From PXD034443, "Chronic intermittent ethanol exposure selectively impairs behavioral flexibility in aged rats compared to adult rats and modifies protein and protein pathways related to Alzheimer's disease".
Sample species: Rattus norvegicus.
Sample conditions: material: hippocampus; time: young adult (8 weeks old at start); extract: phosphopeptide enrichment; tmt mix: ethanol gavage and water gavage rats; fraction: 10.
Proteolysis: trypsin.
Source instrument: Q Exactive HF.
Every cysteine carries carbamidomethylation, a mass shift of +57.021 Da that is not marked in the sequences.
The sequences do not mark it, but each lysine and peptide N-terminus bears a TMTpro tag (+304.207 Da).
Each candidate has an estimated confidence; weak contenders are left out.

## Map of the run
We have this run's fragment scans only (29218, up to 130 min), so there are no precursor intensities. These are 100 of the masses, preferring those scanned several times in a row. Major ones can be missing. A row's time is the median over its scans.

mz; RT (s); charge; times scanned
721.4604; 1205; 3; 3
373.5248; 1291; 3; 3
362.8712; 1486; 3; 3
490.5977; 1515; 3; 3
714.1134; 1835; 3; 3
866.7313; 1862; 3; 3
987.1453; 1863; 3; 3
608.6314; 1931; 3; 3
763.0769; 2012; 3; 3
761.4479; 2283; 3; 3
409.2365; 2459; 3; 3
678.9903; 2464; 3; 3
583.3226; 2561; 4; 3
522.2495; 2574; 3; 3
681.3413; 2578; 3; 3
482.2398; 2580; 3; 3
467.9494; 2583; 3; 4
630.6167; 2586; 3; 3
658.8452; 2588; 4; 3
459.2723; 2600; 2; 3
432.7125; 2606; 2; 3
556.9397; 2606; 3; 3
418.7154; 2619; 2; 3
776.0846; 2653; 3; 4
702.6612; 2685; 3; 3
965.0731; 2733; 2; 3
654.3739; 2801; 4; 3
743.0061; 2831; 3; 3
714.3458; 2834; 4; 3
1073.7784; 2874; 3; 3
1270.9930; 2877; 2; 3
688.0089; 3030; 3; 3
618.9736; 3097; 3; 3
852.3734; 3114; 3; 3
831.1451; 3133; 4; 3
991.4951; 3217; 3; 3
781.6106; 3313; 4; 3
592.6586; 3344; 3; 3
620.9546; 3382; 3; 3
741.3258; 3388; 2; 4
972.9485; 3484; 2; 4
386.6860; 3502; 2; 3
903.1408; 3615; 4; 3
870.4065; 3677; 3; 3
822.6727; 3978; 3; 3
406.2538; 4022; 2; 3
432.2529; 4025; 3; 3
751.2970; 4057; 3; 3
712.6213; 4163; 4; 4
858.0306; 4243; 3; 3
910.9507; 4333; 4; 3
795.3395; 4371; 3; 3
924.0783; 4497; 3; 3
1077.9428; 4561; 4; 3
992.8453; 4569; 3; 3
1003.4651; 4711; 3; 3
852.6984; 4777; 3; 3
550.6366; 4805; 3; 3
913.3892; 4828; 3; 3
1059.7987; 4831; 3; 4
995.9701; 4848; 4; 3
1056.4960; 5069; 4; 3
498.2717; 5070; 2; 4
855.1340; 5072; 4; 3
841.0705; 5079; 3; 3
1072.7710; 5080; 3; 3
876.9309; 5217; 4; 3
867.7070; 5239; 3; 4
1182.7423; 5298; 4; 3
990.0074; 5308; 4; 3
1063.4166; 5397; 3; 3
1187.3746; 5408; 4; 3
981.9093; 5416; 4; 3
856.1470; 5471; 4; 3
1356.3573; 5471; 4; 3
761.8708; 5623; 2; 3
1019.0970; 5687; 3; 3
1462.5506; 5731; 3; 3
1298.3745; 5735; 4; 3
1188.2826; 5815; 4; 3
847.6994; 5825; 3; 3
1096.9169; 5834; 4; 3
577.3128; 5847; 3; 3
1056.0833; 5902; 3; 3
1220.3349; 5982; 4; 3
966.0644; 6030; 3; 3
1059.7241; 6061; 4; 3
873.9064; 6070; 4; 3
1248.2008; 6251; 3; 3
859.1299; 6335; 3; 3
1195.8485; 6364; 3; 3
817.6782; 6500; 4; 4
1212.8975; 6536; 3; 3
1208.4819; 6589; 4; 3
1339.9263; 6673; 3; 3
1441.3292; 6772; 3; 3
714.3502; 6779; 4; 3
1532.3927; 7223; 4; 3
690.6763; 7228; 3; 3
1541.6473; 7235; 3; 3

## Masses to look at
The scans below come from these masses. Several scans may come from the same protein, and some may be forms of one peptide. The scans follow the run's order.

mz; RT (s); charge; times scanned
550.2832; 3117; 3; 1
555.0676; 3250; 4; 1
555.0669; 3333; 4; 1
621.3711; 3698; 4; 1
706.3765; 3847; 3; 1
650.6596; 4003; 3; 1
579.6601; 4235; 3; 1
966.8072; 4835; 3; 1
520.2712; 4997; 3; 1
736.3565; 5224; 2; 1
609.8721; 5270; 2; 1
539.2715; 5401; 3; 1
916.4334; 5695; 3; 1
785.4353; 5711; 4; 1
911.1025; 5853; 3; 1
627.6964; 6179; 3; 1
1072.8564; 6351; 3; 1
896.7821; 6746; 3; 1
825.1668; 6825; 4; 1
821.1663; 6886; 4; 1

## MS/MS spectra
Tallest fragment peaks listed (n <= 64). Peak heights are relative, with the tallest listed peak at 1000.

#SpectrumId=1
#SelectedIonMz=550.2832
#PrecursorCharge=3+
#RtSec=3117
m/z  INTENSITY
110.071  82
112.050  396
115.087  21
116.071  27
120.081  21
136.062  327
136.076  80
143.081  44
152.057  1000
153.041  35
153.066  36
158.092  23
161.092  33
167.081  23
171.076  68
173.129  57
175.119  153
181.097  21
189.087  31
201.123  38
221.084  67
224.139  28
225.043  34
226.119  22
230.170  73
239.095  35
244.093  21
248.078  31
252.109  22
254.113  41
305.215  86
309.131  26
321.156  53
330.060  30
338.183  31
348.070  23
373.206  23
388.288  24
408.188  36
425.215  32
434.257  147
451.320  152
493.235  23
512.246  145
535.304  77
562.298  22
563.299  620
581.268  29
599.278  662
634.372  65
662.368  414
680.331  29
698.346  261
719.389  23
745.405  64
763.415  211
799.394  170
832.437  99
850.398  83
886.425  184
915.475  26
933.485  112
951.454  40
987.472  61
Peak labels: y1 = 175.119 | y2 = 338.183 | y3 = 425.215 | y4 = 512.246 | y5 = 599.278 | y6 = 698.346 | y7 = 799.394 | y8 = 886.425 | y9 = 987.472 | b1 = 434.257 | b2 = 563.299 | b3 = 662.368 | b4 = 763.415 | y1-NH3 = 158.092 | y2-NH3 = 321.156 | y3-NH3 = 408.188 | y5-H2O = 581.268 | y6-H2O = 680.331 | b4-H2O = 745.405 | b5-H2O = 832.437 | b6-H2O = 933.485 | a2 = 535.304 | a3 = 634.372 | internal-TS-CO = 161.092 | internal-TS-H2O = 171.076 | internal-VT-CO = 173.129 | internal-TS = 189.087 | internal-VT = 201.123 | Y immonium = 136.076 | tag ion = 305.215
Candidates: {"EEVTSTVSSSYR": "99%"}

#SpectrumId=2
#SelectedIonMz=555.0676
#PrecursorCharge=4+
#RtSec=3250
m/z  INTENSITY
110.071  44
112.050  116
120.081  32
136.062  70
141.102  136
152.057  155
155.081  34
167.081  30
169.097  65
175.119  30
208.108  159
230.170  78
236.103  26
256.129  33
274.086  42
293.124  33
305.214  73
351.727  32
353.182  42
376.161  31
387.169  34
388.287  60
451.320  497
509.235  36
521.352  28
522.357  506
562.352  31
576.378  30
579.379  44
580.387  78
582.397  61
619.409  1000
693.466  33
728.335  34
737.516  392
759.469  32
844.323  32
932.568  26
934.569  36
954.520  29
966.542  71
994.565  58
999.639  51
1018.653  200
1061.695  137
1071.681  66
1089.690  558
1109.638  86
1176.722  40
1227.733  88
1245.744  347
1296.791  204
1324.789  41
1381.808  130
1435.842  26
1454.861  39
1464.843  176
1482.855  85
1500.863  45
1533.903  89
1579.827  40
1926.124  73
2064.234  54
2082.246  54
Peak labels: y1 = 451.320 | y2 = 522.357 | y3 = 619.409 | b1 = 737.516 | b4 = 1018.653 | b5 = 1089.690 | b6 = 1176.722 | y4-H3PO4++ = 351.727 | y5-H3PO4 = 759.469 | b5-H2O = 1071.681 | b7-H2O = 1245.744 | b10-H3PO4 = 1500.863 | a5 = 1061.695 | internal-PA-CO = 141.102 | internal-PG = 155.081 | internal-PA = 169.097 | internal-PSA = 256.129 | internal-PPSA = 353.182 | tag ion = 305.214
Candidates: {"KPPSASSPGT[Phospho]PAK": "50%", "KPPSASS[Phospho]PGTPAK": "50%"}

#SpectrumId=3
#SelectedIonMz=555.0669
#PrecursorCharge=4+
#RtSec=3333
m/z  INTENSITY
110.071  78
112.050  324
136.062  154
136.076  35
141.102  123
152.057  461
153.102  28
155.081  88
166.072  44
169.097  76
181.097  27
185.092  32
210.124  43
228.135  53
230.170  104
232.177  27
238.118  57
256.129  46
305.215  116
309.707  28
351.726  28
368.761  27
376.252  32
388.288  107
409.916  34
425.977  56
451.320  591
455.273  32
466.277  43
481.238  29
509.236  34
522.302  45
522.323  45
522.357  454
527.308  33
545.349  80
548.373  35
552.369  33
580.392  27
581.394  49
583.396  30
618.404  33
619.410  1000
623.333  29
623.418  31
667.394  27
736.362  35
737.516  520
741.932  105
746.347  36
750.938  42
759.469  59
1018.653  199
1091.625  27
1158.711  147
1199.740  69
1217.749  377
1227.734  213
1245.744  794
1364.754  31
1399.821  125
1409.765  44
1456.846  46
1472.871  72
Peak labels: y1 = 451.320 | y2 = 522.357 | y3 = 619.410 | b1 = 737.516 | b4 = 1018.653 | b5++ = 545.349 | y4-H3PO4++ = 351.726 | y5-H3PO4 = 759.469 | b6-H2O = 1158.711 | b7-H2O = 1245.744 | b9-H2O = 1399.821 | b10-H3PO4++ = 750.938 | internal-PA-CO = 141.102 | internal-PG = 155.081 | internal-PA = 169.097 | internal-PS = 185.092 | internal-PSA-H2O = 238.118 | internal-PSA = 256.129 | tag ion = 305.215
Candidates: {"KPPSASSPGT[Phospho]PAK": "40%", "KPPSASS[Phospho]PGTPAK": "35%", "KPPSAS[Phospho]SPGTPAK": "25%"}

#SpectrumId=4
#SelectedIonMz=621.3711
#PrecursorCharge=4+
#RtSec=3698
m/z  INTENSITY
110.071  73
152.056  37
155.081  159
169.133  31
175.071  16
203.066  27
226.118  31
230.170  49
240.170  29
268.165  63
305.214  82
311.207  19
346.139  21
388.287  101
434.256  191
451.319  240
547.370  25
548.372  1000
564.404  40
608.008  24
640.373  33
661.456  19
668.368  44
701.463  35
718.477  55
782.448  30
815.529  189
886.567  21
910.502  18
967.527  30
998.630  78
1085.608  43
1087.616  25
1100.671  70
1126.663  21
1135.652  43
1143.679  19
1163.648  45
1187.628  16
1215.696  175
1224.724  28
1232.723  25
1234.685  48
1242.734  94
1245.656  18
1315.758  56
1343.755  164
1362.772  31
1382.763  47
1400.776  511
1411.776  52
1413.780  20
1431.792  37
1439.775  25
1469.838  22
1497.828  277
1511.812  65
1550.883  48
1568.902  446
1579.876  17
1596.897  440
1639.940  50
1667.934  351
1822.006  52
Peak labels: y1 = 451.319 | y2 = 548.372 | y3 = 661.456 | y4 = 718.477 | y5 = 815.529 | y6 = 886.567 | b1 = 434.256 | b3 = 668.368 | b4 = 1100.671 | b5 = 1215.696 | b6 = 1343.755 | b7 = 1400.776 | b8 = 1497.828 | b9 = 1596.897 | b10 = 1667.934 | b12 = 1822.006 | b12+++ = 608.008 | b7-H2O = 1382.763 | b9-NH3 = 1579.876 | a3 = 640.373 | a6 = 1315.758 | a8 = 1469.838 | a9 = 1568.902 | a10 = 1639.940 | internal-GP = 155.081 | internal-APG = 226.118 | internal-PVA = 268.165 | internal-PHKD = 782.448 | internal-PHKDQ = 910.502 | internal-PHKDQG = 967.527 | H immonium = 110.071 | tag ion = 305.214
Candidates: {"EPHKDQGPVAPGLPK": "99%"}

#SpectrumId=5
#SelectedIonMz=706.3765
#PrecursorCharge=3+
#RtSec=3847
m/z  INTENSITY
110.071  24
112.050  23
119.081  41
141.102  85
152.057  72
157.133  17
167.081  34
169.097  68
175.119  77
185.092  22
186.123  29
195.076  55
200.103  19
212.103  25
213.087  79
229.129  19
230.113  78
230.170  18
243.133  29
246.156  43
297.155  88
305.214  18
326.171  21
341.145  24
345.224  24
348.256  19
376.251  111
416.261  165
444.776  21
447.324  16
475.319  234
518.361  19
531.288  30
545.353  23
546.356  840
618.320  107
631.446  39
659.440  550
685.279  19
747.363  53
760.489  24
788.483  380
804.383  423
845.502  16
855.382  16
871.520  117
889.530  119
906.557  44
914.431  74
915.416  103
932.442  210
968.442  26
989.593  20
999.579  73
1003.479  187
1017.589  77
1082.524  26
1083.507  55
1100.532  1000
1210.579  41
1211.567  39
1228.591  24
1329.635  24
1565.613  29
Peak labels: y1 = 175.119 | y2 = 246.156 | y3 = 345.224 | y4 = 416.261 | y5 = 531.288 | y6 = 618.320 | y7 = 747.363 | y8 = 804.383 | y9 = 932.442 | y10 = 1003.479 | y11 = 1100.532 | y12 = 1228.591 | y13 = 1329.635 | b1 = 376.251 | b2 = 475.319 | b3 = 546.356 | b4 = 659.440 | b5 = 788.483 | b6 = 889.530 | b7 = 1017.589 | y2-NH3 = 229.129 | y9-H2O = 914.431 | y9-NH3 = 915.416 | y11-H2O = 1082.524 | y11-NH3 = 1083.507 | y12-H2O = 1210.579 | y12-NH3 = 1211.567 | b6-H2O = 871.520 | b7-H2O = 999.579 | a1 = 348.256 | a2 = 447.324 | a3 = 518.361 | a4 = 631.446 | a5 = 760.489 | a7 = 989.593 | internal-PA-CO = 141.102 | internal-PA = 169.097 | internal-AQ = 200.103 | internal-TQ-H2O = 212.103 | internal-TQ = 230.113 | internal-IE = 243.133 | internal-QPA = 297.155 | tag ion = 305.214
Candidates: {"AVAIETQPAQGESDAVAR": "99%"}

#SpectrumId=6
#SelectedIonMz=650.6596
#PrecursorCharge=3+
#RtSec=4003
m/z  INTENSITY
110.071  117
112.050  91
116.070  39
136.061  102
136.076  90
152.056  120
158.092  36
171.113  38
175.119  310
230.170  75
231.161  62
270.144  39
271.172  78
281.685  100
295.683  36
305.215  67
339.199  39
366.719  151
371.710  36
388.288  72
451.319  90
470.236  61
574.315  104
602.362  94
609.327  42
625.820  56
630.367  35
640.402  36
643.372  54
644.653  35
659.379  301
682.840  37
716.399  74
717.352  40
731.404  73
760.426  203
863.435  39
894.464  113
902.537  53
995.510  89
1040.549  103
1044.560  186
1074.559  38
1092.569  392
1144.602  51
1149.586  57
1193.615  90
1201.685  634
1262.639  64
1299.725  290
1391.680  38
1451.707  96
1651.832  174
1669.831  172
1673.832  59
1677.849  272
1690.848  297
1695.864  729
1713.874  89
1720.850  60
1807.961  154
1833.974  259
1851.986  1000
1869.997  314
Peak labels: y1 = 175.119 | y5 = 602.362 | y6 = 731.404 | y7 = 894.464 | y8 = 995.510 | y9 = 1092.569 | b1++ = 231.161 | b2++ = 295.683 | b3++ = 339.199 | y1-NH3 = 158.092 | y2-NH3 = 271.172 | y9-H2O = 1074.559 | y11-H3PO4 = 1262.639 | y12-H3PO4 = 1391.680 | b3-H2O = 659.379 | b4-H3PO4 = 760.426 | b8-H3PO4++ = 625.820 | b9-H3PO4++ = 682.840 | b10-H3PO4 = 1451.707 | precursor-H2O+++ = 644.653 | Y immonium = 136.076 | tag ion = 305.215
Candidates: {"REST[Phospho]PTYENSLLR": "60%", "RES[Phospho]TPTYENSLLR": "35%"}

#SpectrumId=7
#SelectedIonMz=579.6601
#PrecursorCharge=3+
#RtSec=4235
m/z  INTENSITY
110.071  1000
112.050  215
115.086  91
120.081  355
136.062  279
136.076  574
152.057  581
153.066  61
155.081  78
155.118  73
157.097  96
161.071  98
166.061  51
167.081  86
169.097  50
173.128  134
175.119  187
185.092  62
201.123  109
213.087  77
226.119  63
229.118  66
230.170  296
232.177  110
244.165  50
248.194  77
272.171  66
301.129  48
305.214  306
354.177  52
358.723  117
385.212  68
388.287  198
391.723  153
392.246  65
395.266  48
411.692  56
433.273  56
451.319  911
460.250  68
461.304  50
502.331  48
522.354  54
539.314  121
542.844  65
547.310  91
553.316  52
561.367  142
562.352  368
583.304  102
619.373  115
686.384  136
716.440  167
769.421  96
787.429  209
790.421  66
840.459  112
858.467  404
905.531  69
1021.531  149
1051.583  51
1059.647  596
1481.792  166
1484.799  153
Peak labels: y1 = 451.319 | y3 = 716.440 | y3++ = 358.723 | y6 = 1051.583 | b1 = 392.246 | b2 = 539.314 | b3 = 686.384 | b4 = 787.429 | b5 = 858.467 | b6 = 1021.531 | y2-H2O = 561.367 | y2-NH3 = 562.352 | b4-H2O = 769.421 | b5-H2O = 840.459 | internal-YH = 301.129 | H immonium = 110.071 | F immonium = 120.081 | Y immonium = 136.076 | tag ion = 305.214
Candidates: {"SFFTAYHQK": "99%"}

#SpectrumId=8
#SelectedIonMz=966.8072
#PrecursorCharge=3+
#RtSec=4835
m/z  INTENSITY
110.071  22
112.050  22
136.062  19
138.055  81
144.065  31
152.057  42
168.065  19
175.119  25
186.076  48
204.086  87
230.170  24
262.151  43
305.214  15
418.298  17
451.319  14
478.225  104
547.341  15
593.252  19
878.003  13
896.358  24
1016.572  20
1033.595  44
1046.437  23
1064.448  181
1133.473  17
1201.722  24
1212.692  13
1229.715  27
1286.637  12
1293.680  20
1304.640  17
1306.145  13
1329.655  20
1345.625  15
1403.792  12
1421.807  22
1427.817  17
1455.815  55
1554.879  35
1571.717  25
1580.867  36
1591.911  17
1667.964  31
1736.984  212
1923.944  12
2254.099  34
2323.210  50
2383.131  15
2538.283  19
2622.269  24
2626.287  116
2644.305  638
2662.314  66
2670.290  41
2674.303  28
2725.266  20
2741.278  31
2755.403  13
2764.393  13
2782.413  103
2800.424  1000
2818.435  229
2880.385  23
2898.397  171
Peak labels: y1 = 175.119 | y2 = 262.151 | y4 = 478.225 | y5 = 593.252 | y8 = 896.358 | y10 = 1064.448 | b1 = 418.298 | b2 = 547.341 | b6 = 1033.595 | b8 = 1229.715 | b10 = 1455.815 | b11 = 1554.879 | b12 = 1667.964 | y10-H2O = 1046.437 | y11-H3PO4 = 1133.473 | y13-H3PO4 = 1345.625 | y15-H3PO4 = 1571.717 | y18-H3PO4 = 1923.944 | y21-H3PO4 = 2254.099 | y22-H3PO4 = 2383.131 | b6-NH3 = 1016.572 | b8-NH3 = 1212.692 | b13-H3PO4 = 1736.984 | b19-H3PO4 = 2323.210 | a8 = 1201.722 | a10 = 1427.817 | precursor = 2898.397 | tag ion = 305.214
Candidates: {"LETTQRPVPEVLS[Phospho]PASSEDSESR": "99%"}

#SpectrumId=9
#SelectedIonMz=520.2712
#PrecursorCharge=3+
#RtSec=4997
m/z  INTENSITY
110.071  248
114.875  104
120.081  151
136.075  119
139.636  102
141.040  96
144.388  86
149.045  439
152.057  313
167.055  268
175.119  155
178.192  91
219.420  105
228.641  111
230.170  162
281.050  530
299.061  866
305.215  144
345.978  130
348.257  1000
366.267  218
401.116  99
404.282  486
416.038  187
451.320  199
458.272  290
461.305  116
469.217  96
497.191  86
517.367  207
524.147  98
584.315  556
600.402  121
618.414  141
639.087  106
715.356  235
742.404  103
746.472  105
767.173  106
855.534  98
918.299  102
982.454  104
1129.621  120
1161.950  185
Peak labels: y1 = 175.119 | y4 = 458.272 | b1 = 404.282 | b2 = 517.367 | b3 = 618.414 | b4 = 746.472 | y6-H3PO4 = 584.315 | y7-H3PO4 = 715.356 | b3-H2O = 600.402 | tag ion = 305.215
Candidates: {"VLTQMGS[Phospho]PSVR": "99%"}

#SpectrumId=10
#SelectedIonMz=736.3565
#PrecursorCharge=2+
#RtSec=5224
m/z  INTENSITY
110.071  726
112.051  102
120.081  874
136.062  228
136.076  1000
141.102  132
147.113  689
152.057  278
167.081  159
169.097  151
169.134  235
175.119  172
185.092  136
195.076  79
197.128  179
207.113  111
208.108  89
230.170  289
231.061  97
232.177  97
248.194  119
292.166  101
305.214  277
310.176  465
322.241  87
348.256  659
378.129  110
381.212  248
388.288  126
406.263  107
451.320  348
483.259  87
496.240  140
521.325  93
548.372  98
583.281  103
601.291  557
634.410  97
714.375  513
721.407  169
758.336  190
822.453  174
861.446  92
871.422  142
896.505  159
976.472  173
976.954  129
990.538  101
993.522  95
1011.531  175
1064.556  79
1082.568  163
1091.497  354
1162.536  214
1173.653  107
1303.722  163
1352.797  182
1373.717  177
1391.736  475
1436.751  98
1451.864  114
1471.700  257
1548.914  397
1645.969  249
Peak labels: no ion series assigned
Candidates: unidentified

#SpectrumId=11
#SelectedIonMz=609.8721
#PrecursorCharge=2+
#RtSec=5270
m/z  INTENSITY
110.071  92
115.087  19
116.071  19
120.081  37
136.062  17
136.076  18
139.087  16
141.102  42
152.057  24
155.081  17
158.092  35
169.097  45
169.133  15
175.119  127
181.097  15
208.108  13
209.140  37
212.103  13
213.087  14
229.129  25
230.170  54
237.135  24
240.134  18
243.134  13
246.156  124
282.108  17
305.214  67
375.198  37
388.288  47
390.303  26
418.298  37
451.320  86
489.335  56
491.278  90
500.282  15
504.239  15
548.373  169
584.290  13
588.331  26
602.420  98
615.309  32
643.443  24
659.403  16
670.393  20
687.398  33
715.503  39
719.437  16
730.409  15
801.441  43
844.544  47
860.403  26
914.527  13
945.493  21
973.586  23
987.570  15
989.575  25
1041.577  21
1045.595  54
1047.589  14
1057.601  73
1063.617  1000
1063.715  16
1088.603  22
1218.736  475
Peak labels: y1 = 175.119 | y2 = 246.156 | y3 = 375.198 | y4 = 504.239 | y6 = 730.409 | y7 = 801.441 | b1 = 418.298 | b2 = 489.335 | b3 = 602.420 | b4 = 715.503 | b5 = 844.544 | b6 = 973.586 | y1-NH3 = 158.092 | y2-NH3 = 229.129 | a1 = 390.303 | precursor = 1218.736 | tag ion = 305.214
Candidates: {"IALLEEAR": "90%", "LALLEEAR": "10%"}

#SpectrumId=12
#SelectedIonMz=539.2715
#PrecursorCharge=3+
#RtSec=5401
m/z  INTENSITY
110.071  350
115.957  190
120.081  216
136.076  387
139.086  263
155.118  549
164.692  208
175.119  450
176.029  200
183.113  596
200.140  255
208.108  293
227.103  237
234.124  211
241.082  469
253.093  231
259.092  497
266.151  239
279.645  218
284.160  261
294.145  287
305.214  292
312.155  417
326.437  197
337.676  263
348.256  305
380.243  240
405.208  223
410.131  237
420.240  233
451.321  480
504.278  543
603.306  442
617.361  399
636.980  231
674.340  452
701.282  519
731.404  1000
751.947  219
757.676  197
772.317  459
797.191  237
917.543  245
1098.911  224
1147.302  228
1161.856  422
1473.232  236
Peak labels: y1 = 175.119 | y3 = 405.208 | y4 = 504.278 | y5 = 617.361 | y6 = 731.404 | b3 = 701.282 | b4 = 772.317 | b3-H3PO4 = 603.306 | b4-H3PO4 = 674.340 | tag ion = 305.214
Candidates: {"S[Phospho]DNALNLVTER": "98%"}

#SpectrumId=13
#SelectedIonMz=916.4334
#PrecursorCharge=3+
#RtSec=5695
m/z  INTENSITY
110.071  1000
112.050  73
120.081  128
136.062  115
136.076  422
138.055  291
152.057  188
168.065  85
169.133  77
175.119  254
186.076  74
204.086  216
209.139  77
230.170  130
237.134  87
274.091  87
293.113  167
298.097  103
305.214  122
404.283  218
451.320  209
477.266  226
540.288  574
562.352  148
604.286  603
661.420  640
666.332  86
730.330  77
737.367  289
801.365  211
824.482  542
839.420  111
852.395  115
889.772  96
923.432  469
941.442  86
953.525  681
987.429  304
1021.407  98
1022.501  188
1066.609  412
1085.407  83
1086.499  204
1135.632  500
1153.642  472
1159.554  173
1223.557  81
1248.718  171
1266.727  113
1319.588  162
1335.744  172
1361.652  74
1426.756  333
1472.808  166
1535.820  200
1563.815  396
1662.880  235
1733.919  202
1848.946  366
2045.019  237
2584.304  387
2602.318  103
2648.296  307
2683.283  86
Peak labels: y1 = 175.119 | y5 = 604.286 | y10 = 1085.407 | b1 = 404.283 | b3 = 562.352 | b4 = 661.420 | b5 = 824.482 | b6 = 953.525 | b7 = 1066.609 | b8 = 1153.642 | b9 = 1266.727 | b10 = 1426.756 | b11 = 1563.815 | b12 = 1662.880 | b13 = 1733.919 | b14 = 1848.946 | y5-CH4SO = 540.288 | y7-H3PO4 = 730.330 | y8-H3PO4 = 801.365 | y10-H3PO4 = 987.429 | y10-CH4SO = 1021.407 | y11-H3PO4 = 1086.499 | y12-H3PO4 = 1223.557 | b8-H2O = 1135.632 | b9-H2O = 1248.718 | a11 = 1535.820 | internal-HV-CO = 209.139 | internal-HV = 237.134 | internal-YE = 293.113 | internal-CH = 298.097 | H immonium = 110.071 | Y immonium = 136.076 | tag ion = 305.214
Candidates: {"VTGVYELSLCHVADAGS[Phospho]PGM[Oxidation]QR": "99%"}

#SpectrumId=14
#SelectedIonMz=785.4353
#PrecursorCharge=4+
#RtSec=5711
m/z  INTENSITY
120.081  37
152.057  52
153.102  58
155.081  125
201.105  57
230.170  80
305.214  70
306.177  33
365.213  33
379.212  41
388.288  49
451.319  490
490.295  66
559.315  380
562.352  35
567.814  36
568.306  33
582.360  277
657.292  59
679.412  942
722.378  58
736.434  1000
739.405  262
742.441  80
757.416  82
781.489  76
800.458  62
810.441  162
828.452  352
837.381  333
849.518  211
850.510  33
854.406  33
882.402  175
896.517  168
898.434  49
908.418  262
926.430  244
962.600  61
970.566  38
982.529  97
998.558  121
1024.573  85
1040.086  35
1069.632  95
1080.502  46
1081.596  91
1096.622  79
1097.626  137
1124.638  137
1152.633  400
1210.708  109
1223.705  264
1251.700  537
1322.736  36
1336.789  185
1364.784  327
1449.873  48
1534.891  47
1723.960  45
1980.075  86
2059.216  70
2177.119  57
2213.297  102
Peak labels: y1 = 451.319 | y2 = 582.360 | y3 = 679.412 | y4 = 736.434 | y5 = 849.518 | y6 = 962.600 | y14 = 2059.216 | y16 = 2213.297 | b2 = 490.295 | b3 = 657.292 | b6 = 926.430 | b8 = 1080.502 | b16 = 2177.119 | b3-H3PO4 = 559.315 | b5-H3PO4 = 757.416 | b5-H2O = 837.381 | b6-H3PO4 = 828.452 | b6-H2O = 908.418 | b8-H3PO4 = 982.529 | b12-H3PO4 = 1723.960 | b15-H3PO4 = 1980.075 | b16-H3PO4++ = 1040.086 | b17-H3PO4++ = 1096.622 | a6 = 898.434 | internal-PG = 155.081 | internal-PPKD = 742.441 | internal-PGPPK = 781.489 | internal-PGPPKD = 896.517 | tag ion = 305.214
Candidates: {"GQS[Phospho]PTAPGPPKDQGAVLLGPMK": "99%"}

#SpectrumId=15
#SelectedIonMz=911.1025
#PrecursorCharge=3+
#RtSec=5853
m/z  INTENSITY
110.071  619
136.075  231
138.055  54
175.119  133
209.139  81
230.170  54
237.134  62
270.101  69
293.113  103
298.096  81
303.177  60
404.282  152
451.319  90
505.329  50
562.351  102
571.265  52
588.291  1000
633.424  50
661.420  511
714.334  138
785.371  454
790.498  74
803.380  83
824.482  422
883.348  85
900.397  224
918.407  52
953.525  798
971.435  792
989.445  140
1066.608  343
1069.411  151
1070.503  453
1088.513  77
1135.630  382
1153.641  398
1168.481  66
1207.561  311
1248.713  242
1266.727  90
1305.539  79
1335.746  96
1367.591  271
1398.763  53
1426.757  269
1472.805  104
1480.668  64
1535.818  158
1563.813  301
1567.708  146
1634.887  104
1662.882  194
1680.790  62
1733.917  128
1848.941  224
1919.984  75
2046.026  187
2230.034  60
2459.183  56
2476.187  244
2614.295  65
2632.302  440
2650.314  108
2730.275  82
Against scan 13, the neutral mass is about 15.99 Da lighter. Shared peaks include scan 13's b8, b9, b10, b11, b12, b13, b14 and y1. Shifted by that mass: scan 13's y5 to 588.291, y10 to 1069.411.
Peak labels: y1 = 175.119 | y2 = 303.177 | y5 = 588.291 | y8 = 883.348 | y10 = 1069.411 | y11 = 1168.481 | y12 = 1305.539 | b1 = 404.282 | b2 = 505.329 | b3 = 562.351 | b4 = 661.420 | b5 = 824.482 | b6 = 953.525 | b7 = 1066.608 | b8 = 1153.641 | b9 = 1266.727 | b10 = 1426.757 | b11 = 1563.813 | b12 = 1662.882 | b13 = 1733.917 | b14 = 1848.941 | b15 = 1919.984 | y5-NH3 = 571.265 | y7-H3PO4 = 714.334 | y8-H3PO4 = 785.371 | y9-H3PO4 = 900.397 | y10-H3PO4 = 971.435 | y11-H3PO4 = 1070.503 | y12-H3PO4 = 1207.561 | y13-H3PO4 = 1367.591 | y14-H3PO4 = 1480.668 | y15-H3PO4 = 1567.708 | y16-H3PO4 = 1680.790 | y21-H3PO4 = 2230.034 | b8-H2O = 1135.630 | b9-H2O = 1248.713 | b17-H3PO4 = 2046.026 | b21-H3PO4 = 2459.183 | a4 = 633.424 | a10 = 1398.763 | a11 = 1535.818 | a12 = 1634.887 | internal-HV-CO = 209.139 | internal-HV = 237.134 | internal-CH-CO = 270.101 | internal-YE = 293.113 | internal-CH = 298.096 | H immonium = 110.071 | Y immonium = 136.075
Candidates: {"VTGVYELSLCHVADAGS[Phospho]PGMQR": "99%"}

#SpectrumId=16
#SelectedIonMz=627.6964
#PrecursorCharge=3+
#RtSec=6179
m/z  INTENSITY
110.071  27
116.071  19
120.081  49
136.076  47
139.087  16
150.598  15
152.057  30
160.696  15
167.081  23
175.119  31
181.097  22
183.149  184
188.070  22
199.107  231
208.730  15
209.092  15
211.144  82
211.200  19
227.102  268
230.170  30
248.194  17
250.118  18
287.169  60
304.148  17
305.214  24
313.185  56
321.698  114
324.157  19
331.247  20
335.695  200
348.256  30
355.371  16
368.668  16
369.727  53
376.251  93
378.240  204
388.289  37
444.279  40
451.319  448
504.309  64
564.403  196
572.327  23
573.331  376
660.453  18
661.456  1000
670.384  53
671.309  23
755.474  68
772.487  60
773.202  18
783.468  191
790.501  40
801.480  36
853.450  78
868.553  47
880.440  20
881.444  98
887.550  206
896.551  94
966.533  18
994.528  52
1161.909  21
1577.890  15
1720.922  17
Peak labels: y1 = 451.319 | y2 = 564.403 | y3 = 661.456 | y4 = 790.501 | y5 = 887.550 | y5++ = 444.279 | b1 = 376.251 | b2 = 504.309 | b3 = 671.309 | b5 = 881.444 | b6 = 994.528 | y4-H2O = 772.487 | b3-H3PO4 = 573.331 | b4-H3PO4 = 670.384 | b5-H3PO4 = 783.468 | b6-H3PO4 = 896.551 | a1 = 348.256 | a5 = 853.450 | a6 = 966.533 | internal-PL-CO = 183.149 | internal-PE-CO = 199.107 | internal-PE-H2O = 209.092 | internal-PL = 211.144 | internal-PE = 227.102 | internal-PEP = 324.157 | tag ion = 305.214
Candidates: {"AQS[Phospho]PLLPEPLK": "99%"}

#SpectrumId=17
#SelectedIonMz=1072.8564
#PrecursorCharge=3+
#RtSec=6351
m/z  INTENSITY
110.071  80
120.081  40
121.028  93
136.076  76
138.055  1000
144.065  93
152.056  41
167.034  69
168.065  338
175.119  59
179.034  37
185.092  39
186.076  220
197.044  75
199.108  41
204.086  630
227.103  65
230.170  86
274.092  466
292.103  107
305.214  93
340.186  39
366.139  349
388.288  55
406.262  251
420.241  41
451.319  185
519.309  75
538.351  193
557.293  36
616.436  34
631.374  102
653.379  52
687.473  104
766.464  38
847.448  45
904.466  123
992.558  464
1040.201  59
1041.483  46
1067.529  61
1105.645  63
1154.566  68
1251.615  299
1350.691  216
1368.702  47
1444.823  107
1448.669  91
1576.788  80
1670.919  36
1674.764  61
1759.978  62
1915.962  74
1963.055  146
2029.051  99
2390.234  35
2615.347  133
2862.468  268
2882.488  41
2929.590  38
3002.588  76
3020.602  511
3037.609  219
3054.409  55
Peak labels: y1 = 451.319 | y2 = 538.351 | y3 = 653.379 | y4 = 766.464 | y6 = 992.558 | y7 = 1105.645 | y10 = 1444.823 | y12 = 1670.919 | b1 = 406.262 | b3 = 631.374 | b7-H3PO4++ = 557.293 | b10-H3PO4 = 1448.669 | b12-H3PO4 = 1674.764 | precursor-H3PO4+++ = 1040.201 | tag ion = 305.214
Candidates: {"TPQPCS[Phospho]RPAS[Phospho]PEPELLPELDSK": "99%"}

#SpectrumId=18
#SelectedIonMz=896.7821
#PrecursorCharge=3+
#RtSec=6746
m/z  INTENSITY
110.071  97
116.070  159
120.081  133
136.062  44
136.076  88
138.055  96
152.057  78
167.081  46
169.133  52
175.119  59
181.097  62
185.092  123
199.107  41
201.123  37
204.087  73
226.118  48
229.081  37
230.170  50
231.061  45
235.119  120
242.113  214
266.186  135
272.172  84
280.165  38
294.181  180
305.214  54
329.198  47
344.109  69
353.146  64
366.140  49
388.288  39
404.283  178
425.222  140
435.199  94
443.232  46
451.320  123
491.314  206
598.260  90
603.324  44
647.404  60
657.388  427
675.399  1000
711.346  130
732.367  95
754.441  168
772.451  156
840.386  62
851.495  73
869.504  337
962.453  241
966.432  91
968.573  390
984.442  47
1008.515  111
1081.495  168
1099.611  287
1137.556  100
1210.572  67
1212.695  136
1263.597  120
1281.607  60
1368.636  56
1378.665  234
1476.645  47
Peak labels: y1 = 116.070 | y13 = 1476.645 | b1 = 404.283 | b2 = 491.314 | b4 = 675.399 | b5 = 772.451 | b6 = 869.504 | b7 = 968.573 | b8 = 1099.611 | b9 = 1212.695 | y2-H3PO4 = 185.092 | y3-H3PO4 = 242.113 | y9-H3PO4 = 984.442 | y10-H3PO4 = 1081.495 | y12-H3PO4 = 1281.607 | y13-H3PO4 = 1378.665 | b4-H2O = 657.388 | b5-H2O = 754.441 | b6-H2O = 851.495 | a4 = 647.404 | internal-PT-H2O = 181.097 | internal-PT = 199.107 | internal-TV = 201.123 | internal-PH = 235.119 | internal-PPV = 294.181 | internal-PPVM = 425.222 | internal-PHAE = 435.199 | internal-MIPT = 443.232 | internal-PHAEY = 598.260 | internal-PTVPHA = 603.324 | internal-PHAEYI = 711.346 | H immonium = 110.071 | Y immonium = 136.076 | tag ion = 305.214
Candidates: {"VSPSPPVMIPTVPHAEYIEGS[Phospho]P": "98%"}

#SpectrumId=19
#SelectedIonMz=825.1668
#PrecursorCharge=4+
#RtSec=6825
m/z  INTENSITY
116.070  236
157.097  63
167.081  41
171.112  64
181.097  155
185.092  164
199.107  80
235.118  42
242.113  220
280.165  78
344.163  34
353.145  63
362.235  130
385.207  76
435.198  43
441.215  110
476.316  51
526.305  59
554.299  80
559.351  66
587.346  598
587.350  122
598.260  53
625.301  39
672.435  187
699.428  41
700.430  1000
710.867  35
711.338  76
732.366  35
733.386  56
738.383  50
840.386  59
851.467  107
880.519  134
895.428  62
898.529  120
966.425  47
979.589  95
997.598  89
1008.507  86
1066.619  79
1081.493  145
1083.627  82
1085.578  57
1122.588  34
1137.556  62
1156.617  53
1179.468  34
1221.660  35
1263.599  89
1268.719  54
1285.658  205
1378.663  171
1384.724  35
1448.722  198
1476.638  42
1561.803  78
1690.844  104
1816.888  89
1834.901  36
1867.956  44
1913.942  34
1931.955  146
Peak labels: y1 = 116.070 | y10 = 1179.468 | y13 = 1476.638 | b1 = 362.235 | b3 = 587.346 | b4 = 700.430 | b6 = 898.529 | b7 = 997.598 | b10 = 1268.719 | y2-H3PO4 = 185.092 | y3-H3PO4 = 242.113 | y10-H3PO4 = 1081.493 | y13-H3PO4 = 1378.663 | y17-H3PO4 = 1834.901 | y18-H3PO4 = 1931.955 | b6-H2O = 880.519 | b7-H2O = 979.589 | b8-H2O = 1066.619 | a3 = 559.351 | a4 = 672.435 | internal-PT-CO = 171.112 | internal-PT-H2O = 181.097 | internal-PT = 199.107 | internal-PH = 235.118 | internal-PVM[Oxidation] = 344.163 | internal-PTVS = 385.207 | internal-PHAE = 435.198 | internal-PPVM[Oxidation] = 441.215 | internal-PPVM[Oxidation]I = 554.299 | internal-PHAEY = 598.260 | internal-PSPPVM[Oxidation] = 625.301
Candidates: {"GPQLPTVSPSPPVM[Oxidation]IPTVPHAEYIEGS[Phospho]P": "90%"}

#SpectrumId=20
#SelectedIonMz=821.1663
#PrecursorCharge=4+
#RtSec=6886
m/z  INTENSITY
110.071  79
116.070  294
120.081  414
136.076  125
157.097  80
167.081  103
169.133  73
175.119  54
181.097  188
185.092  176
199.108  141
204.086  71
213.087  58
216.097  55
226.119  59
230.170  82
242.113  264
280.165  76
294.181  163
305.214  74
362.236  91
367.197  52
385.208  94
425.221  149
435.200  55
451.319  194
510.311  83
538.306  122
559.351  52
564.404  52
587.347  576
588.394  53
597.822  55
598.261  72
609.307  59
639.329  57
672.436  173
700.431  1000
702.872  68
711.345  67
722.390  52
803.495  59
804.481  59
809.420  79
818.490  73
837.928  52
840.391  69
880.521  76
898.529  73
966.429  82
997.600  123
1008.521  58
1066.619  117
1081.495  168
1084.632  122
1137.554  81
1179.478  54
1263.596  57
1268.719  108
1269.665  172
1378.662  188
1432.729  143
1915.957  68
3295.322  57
Compared with scan 19, this peptide measures about 16.00 Da lighter. Recurring here: that scan's b1, b3, b4, b6, b7, b10, y1 and y10.
Peak labels: y1 = 116.070 | y10 = 1179.478 | b1 = 362.236 | b3 = 587.347 | b4 = 700.431 | b6 = 898.529 | b7 = 997.600 | b8 = 1084.632 | b10 = 1268.719 | y2-H3PO4 = 185.092 | y3-H3PO4 = 242.113 | y10-H3PO4 = 1081.495 | y13-H3PO4 = 1378.662 | y18-H3PO4 = 1915.957 | b6-H2O = 880.521 | b8-H2O = 1066.619 | a3 = 559.351 | a4 = 672.436 | internal-PT-H2O = 181.097 | internal-PT = 199.108 | internal-PQ = 226.119 | internal-PPV = 294.181 | internal-PTVS = 385.208 | internal-PPVM = 425.221 | internal-PHAE = 435.200 | internal-PPVMI = 538.306 | internal-PHAEY = 598.261 | internal-PSPPVM = 609.307 | internal-PHAEYI = 711.345 | H immonium = 110.071 | Y immonium = 136.076 | tag ion = 305.214
Candidates: {"GPQLPTVSPSPPVMIPTVPHAEYIEGS[Phospho]P": "90%"}

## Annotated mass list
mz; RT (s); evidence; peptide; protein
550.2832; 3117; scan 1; EEVTSTVSSSYR; Map6
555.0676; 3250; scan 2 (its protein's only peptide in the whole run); KPPSASSPGT[Phospho]PAK (site uncertain); Gorasp1 (rests on one peptide)
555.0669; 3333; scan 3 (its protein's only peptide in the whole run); KPPSASSPGT[Phospho]PAK (site uncertain); Gorasp1 (rests on one peptide)
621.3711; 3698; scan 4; EPHKDQGPVAPGLPK; Map6
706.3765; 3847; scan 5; AVAIETQPAQGESDAVAR; Map6
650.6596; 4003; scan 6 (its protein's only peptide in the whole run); REST[Phospho]PTYENSLLR (site uncertain); Cnksr2 (rests on one peptide)
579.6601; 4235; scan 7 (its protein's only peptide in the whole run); SFFTAYHQK; Fn3k (rests on one peptide)
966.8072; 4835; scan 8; LETTQRPVPEVLS[Phospho]PASSEDSESR; Kif1a
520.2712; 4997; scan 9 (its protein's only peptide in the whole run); VLTQMGS[Phospho]PSVR; Smad2 (rests on one peptide)
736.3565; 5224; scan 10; unassigned; -
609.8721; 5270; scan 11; IALLEEAR; Ezr
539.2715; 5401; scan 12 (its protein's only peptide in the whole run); S[Phospho]DNALNLVTER; Prickle1 (rests on one peptide)
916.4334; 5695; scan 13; VTGVYELSLCHVADAGS[Phospho]PGM[Oxidation]QR; Kif1a
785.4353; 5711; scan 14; GQS[Phospho]PTAPGPPKDQGAVLLGPMK; Map6
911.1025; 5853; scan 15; VTGVYELSLCHVADAGS[Phospho]PGMQR; Kif1a
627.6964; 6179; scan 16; AQS[Phospho]PLLPEPLK; Map6
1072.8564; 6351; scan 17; TPQPCS[Phospho]RPAS[Phospho]PEPELLPELDSK; Kif1a
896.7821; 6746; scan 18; VSPSPPVMIPTVPHAEYIEGS[Phospho]P; Map6
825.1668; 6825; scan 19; GPQLPTVSPSPPVM[Oxidation]IPTVPHAEYIEGS[Phospho]P; Map6
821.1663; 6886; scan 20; GPQLPTVSPSPPVMIPTVPHAEYIEGS[Phospho]P; Map6

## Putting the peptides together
- Scans 1, 4, 5, 14, 16, 18, 19 and 20: 7 peptides of Microtubule-associated protein 6 (Map6, Q63560). These scans cover residues 60-77, 466-477, 631-645, 679-700, 734-744 and 925-952 of its 952 residues.
- Scans 8, 13, 15 and 17: 3 peptides of Kinesin-like protein KIF1A (Kif1a, F1M4A4). These scans cover residues 1338-1359, 1418-1440 and 1540-1561 of its 1707 residues.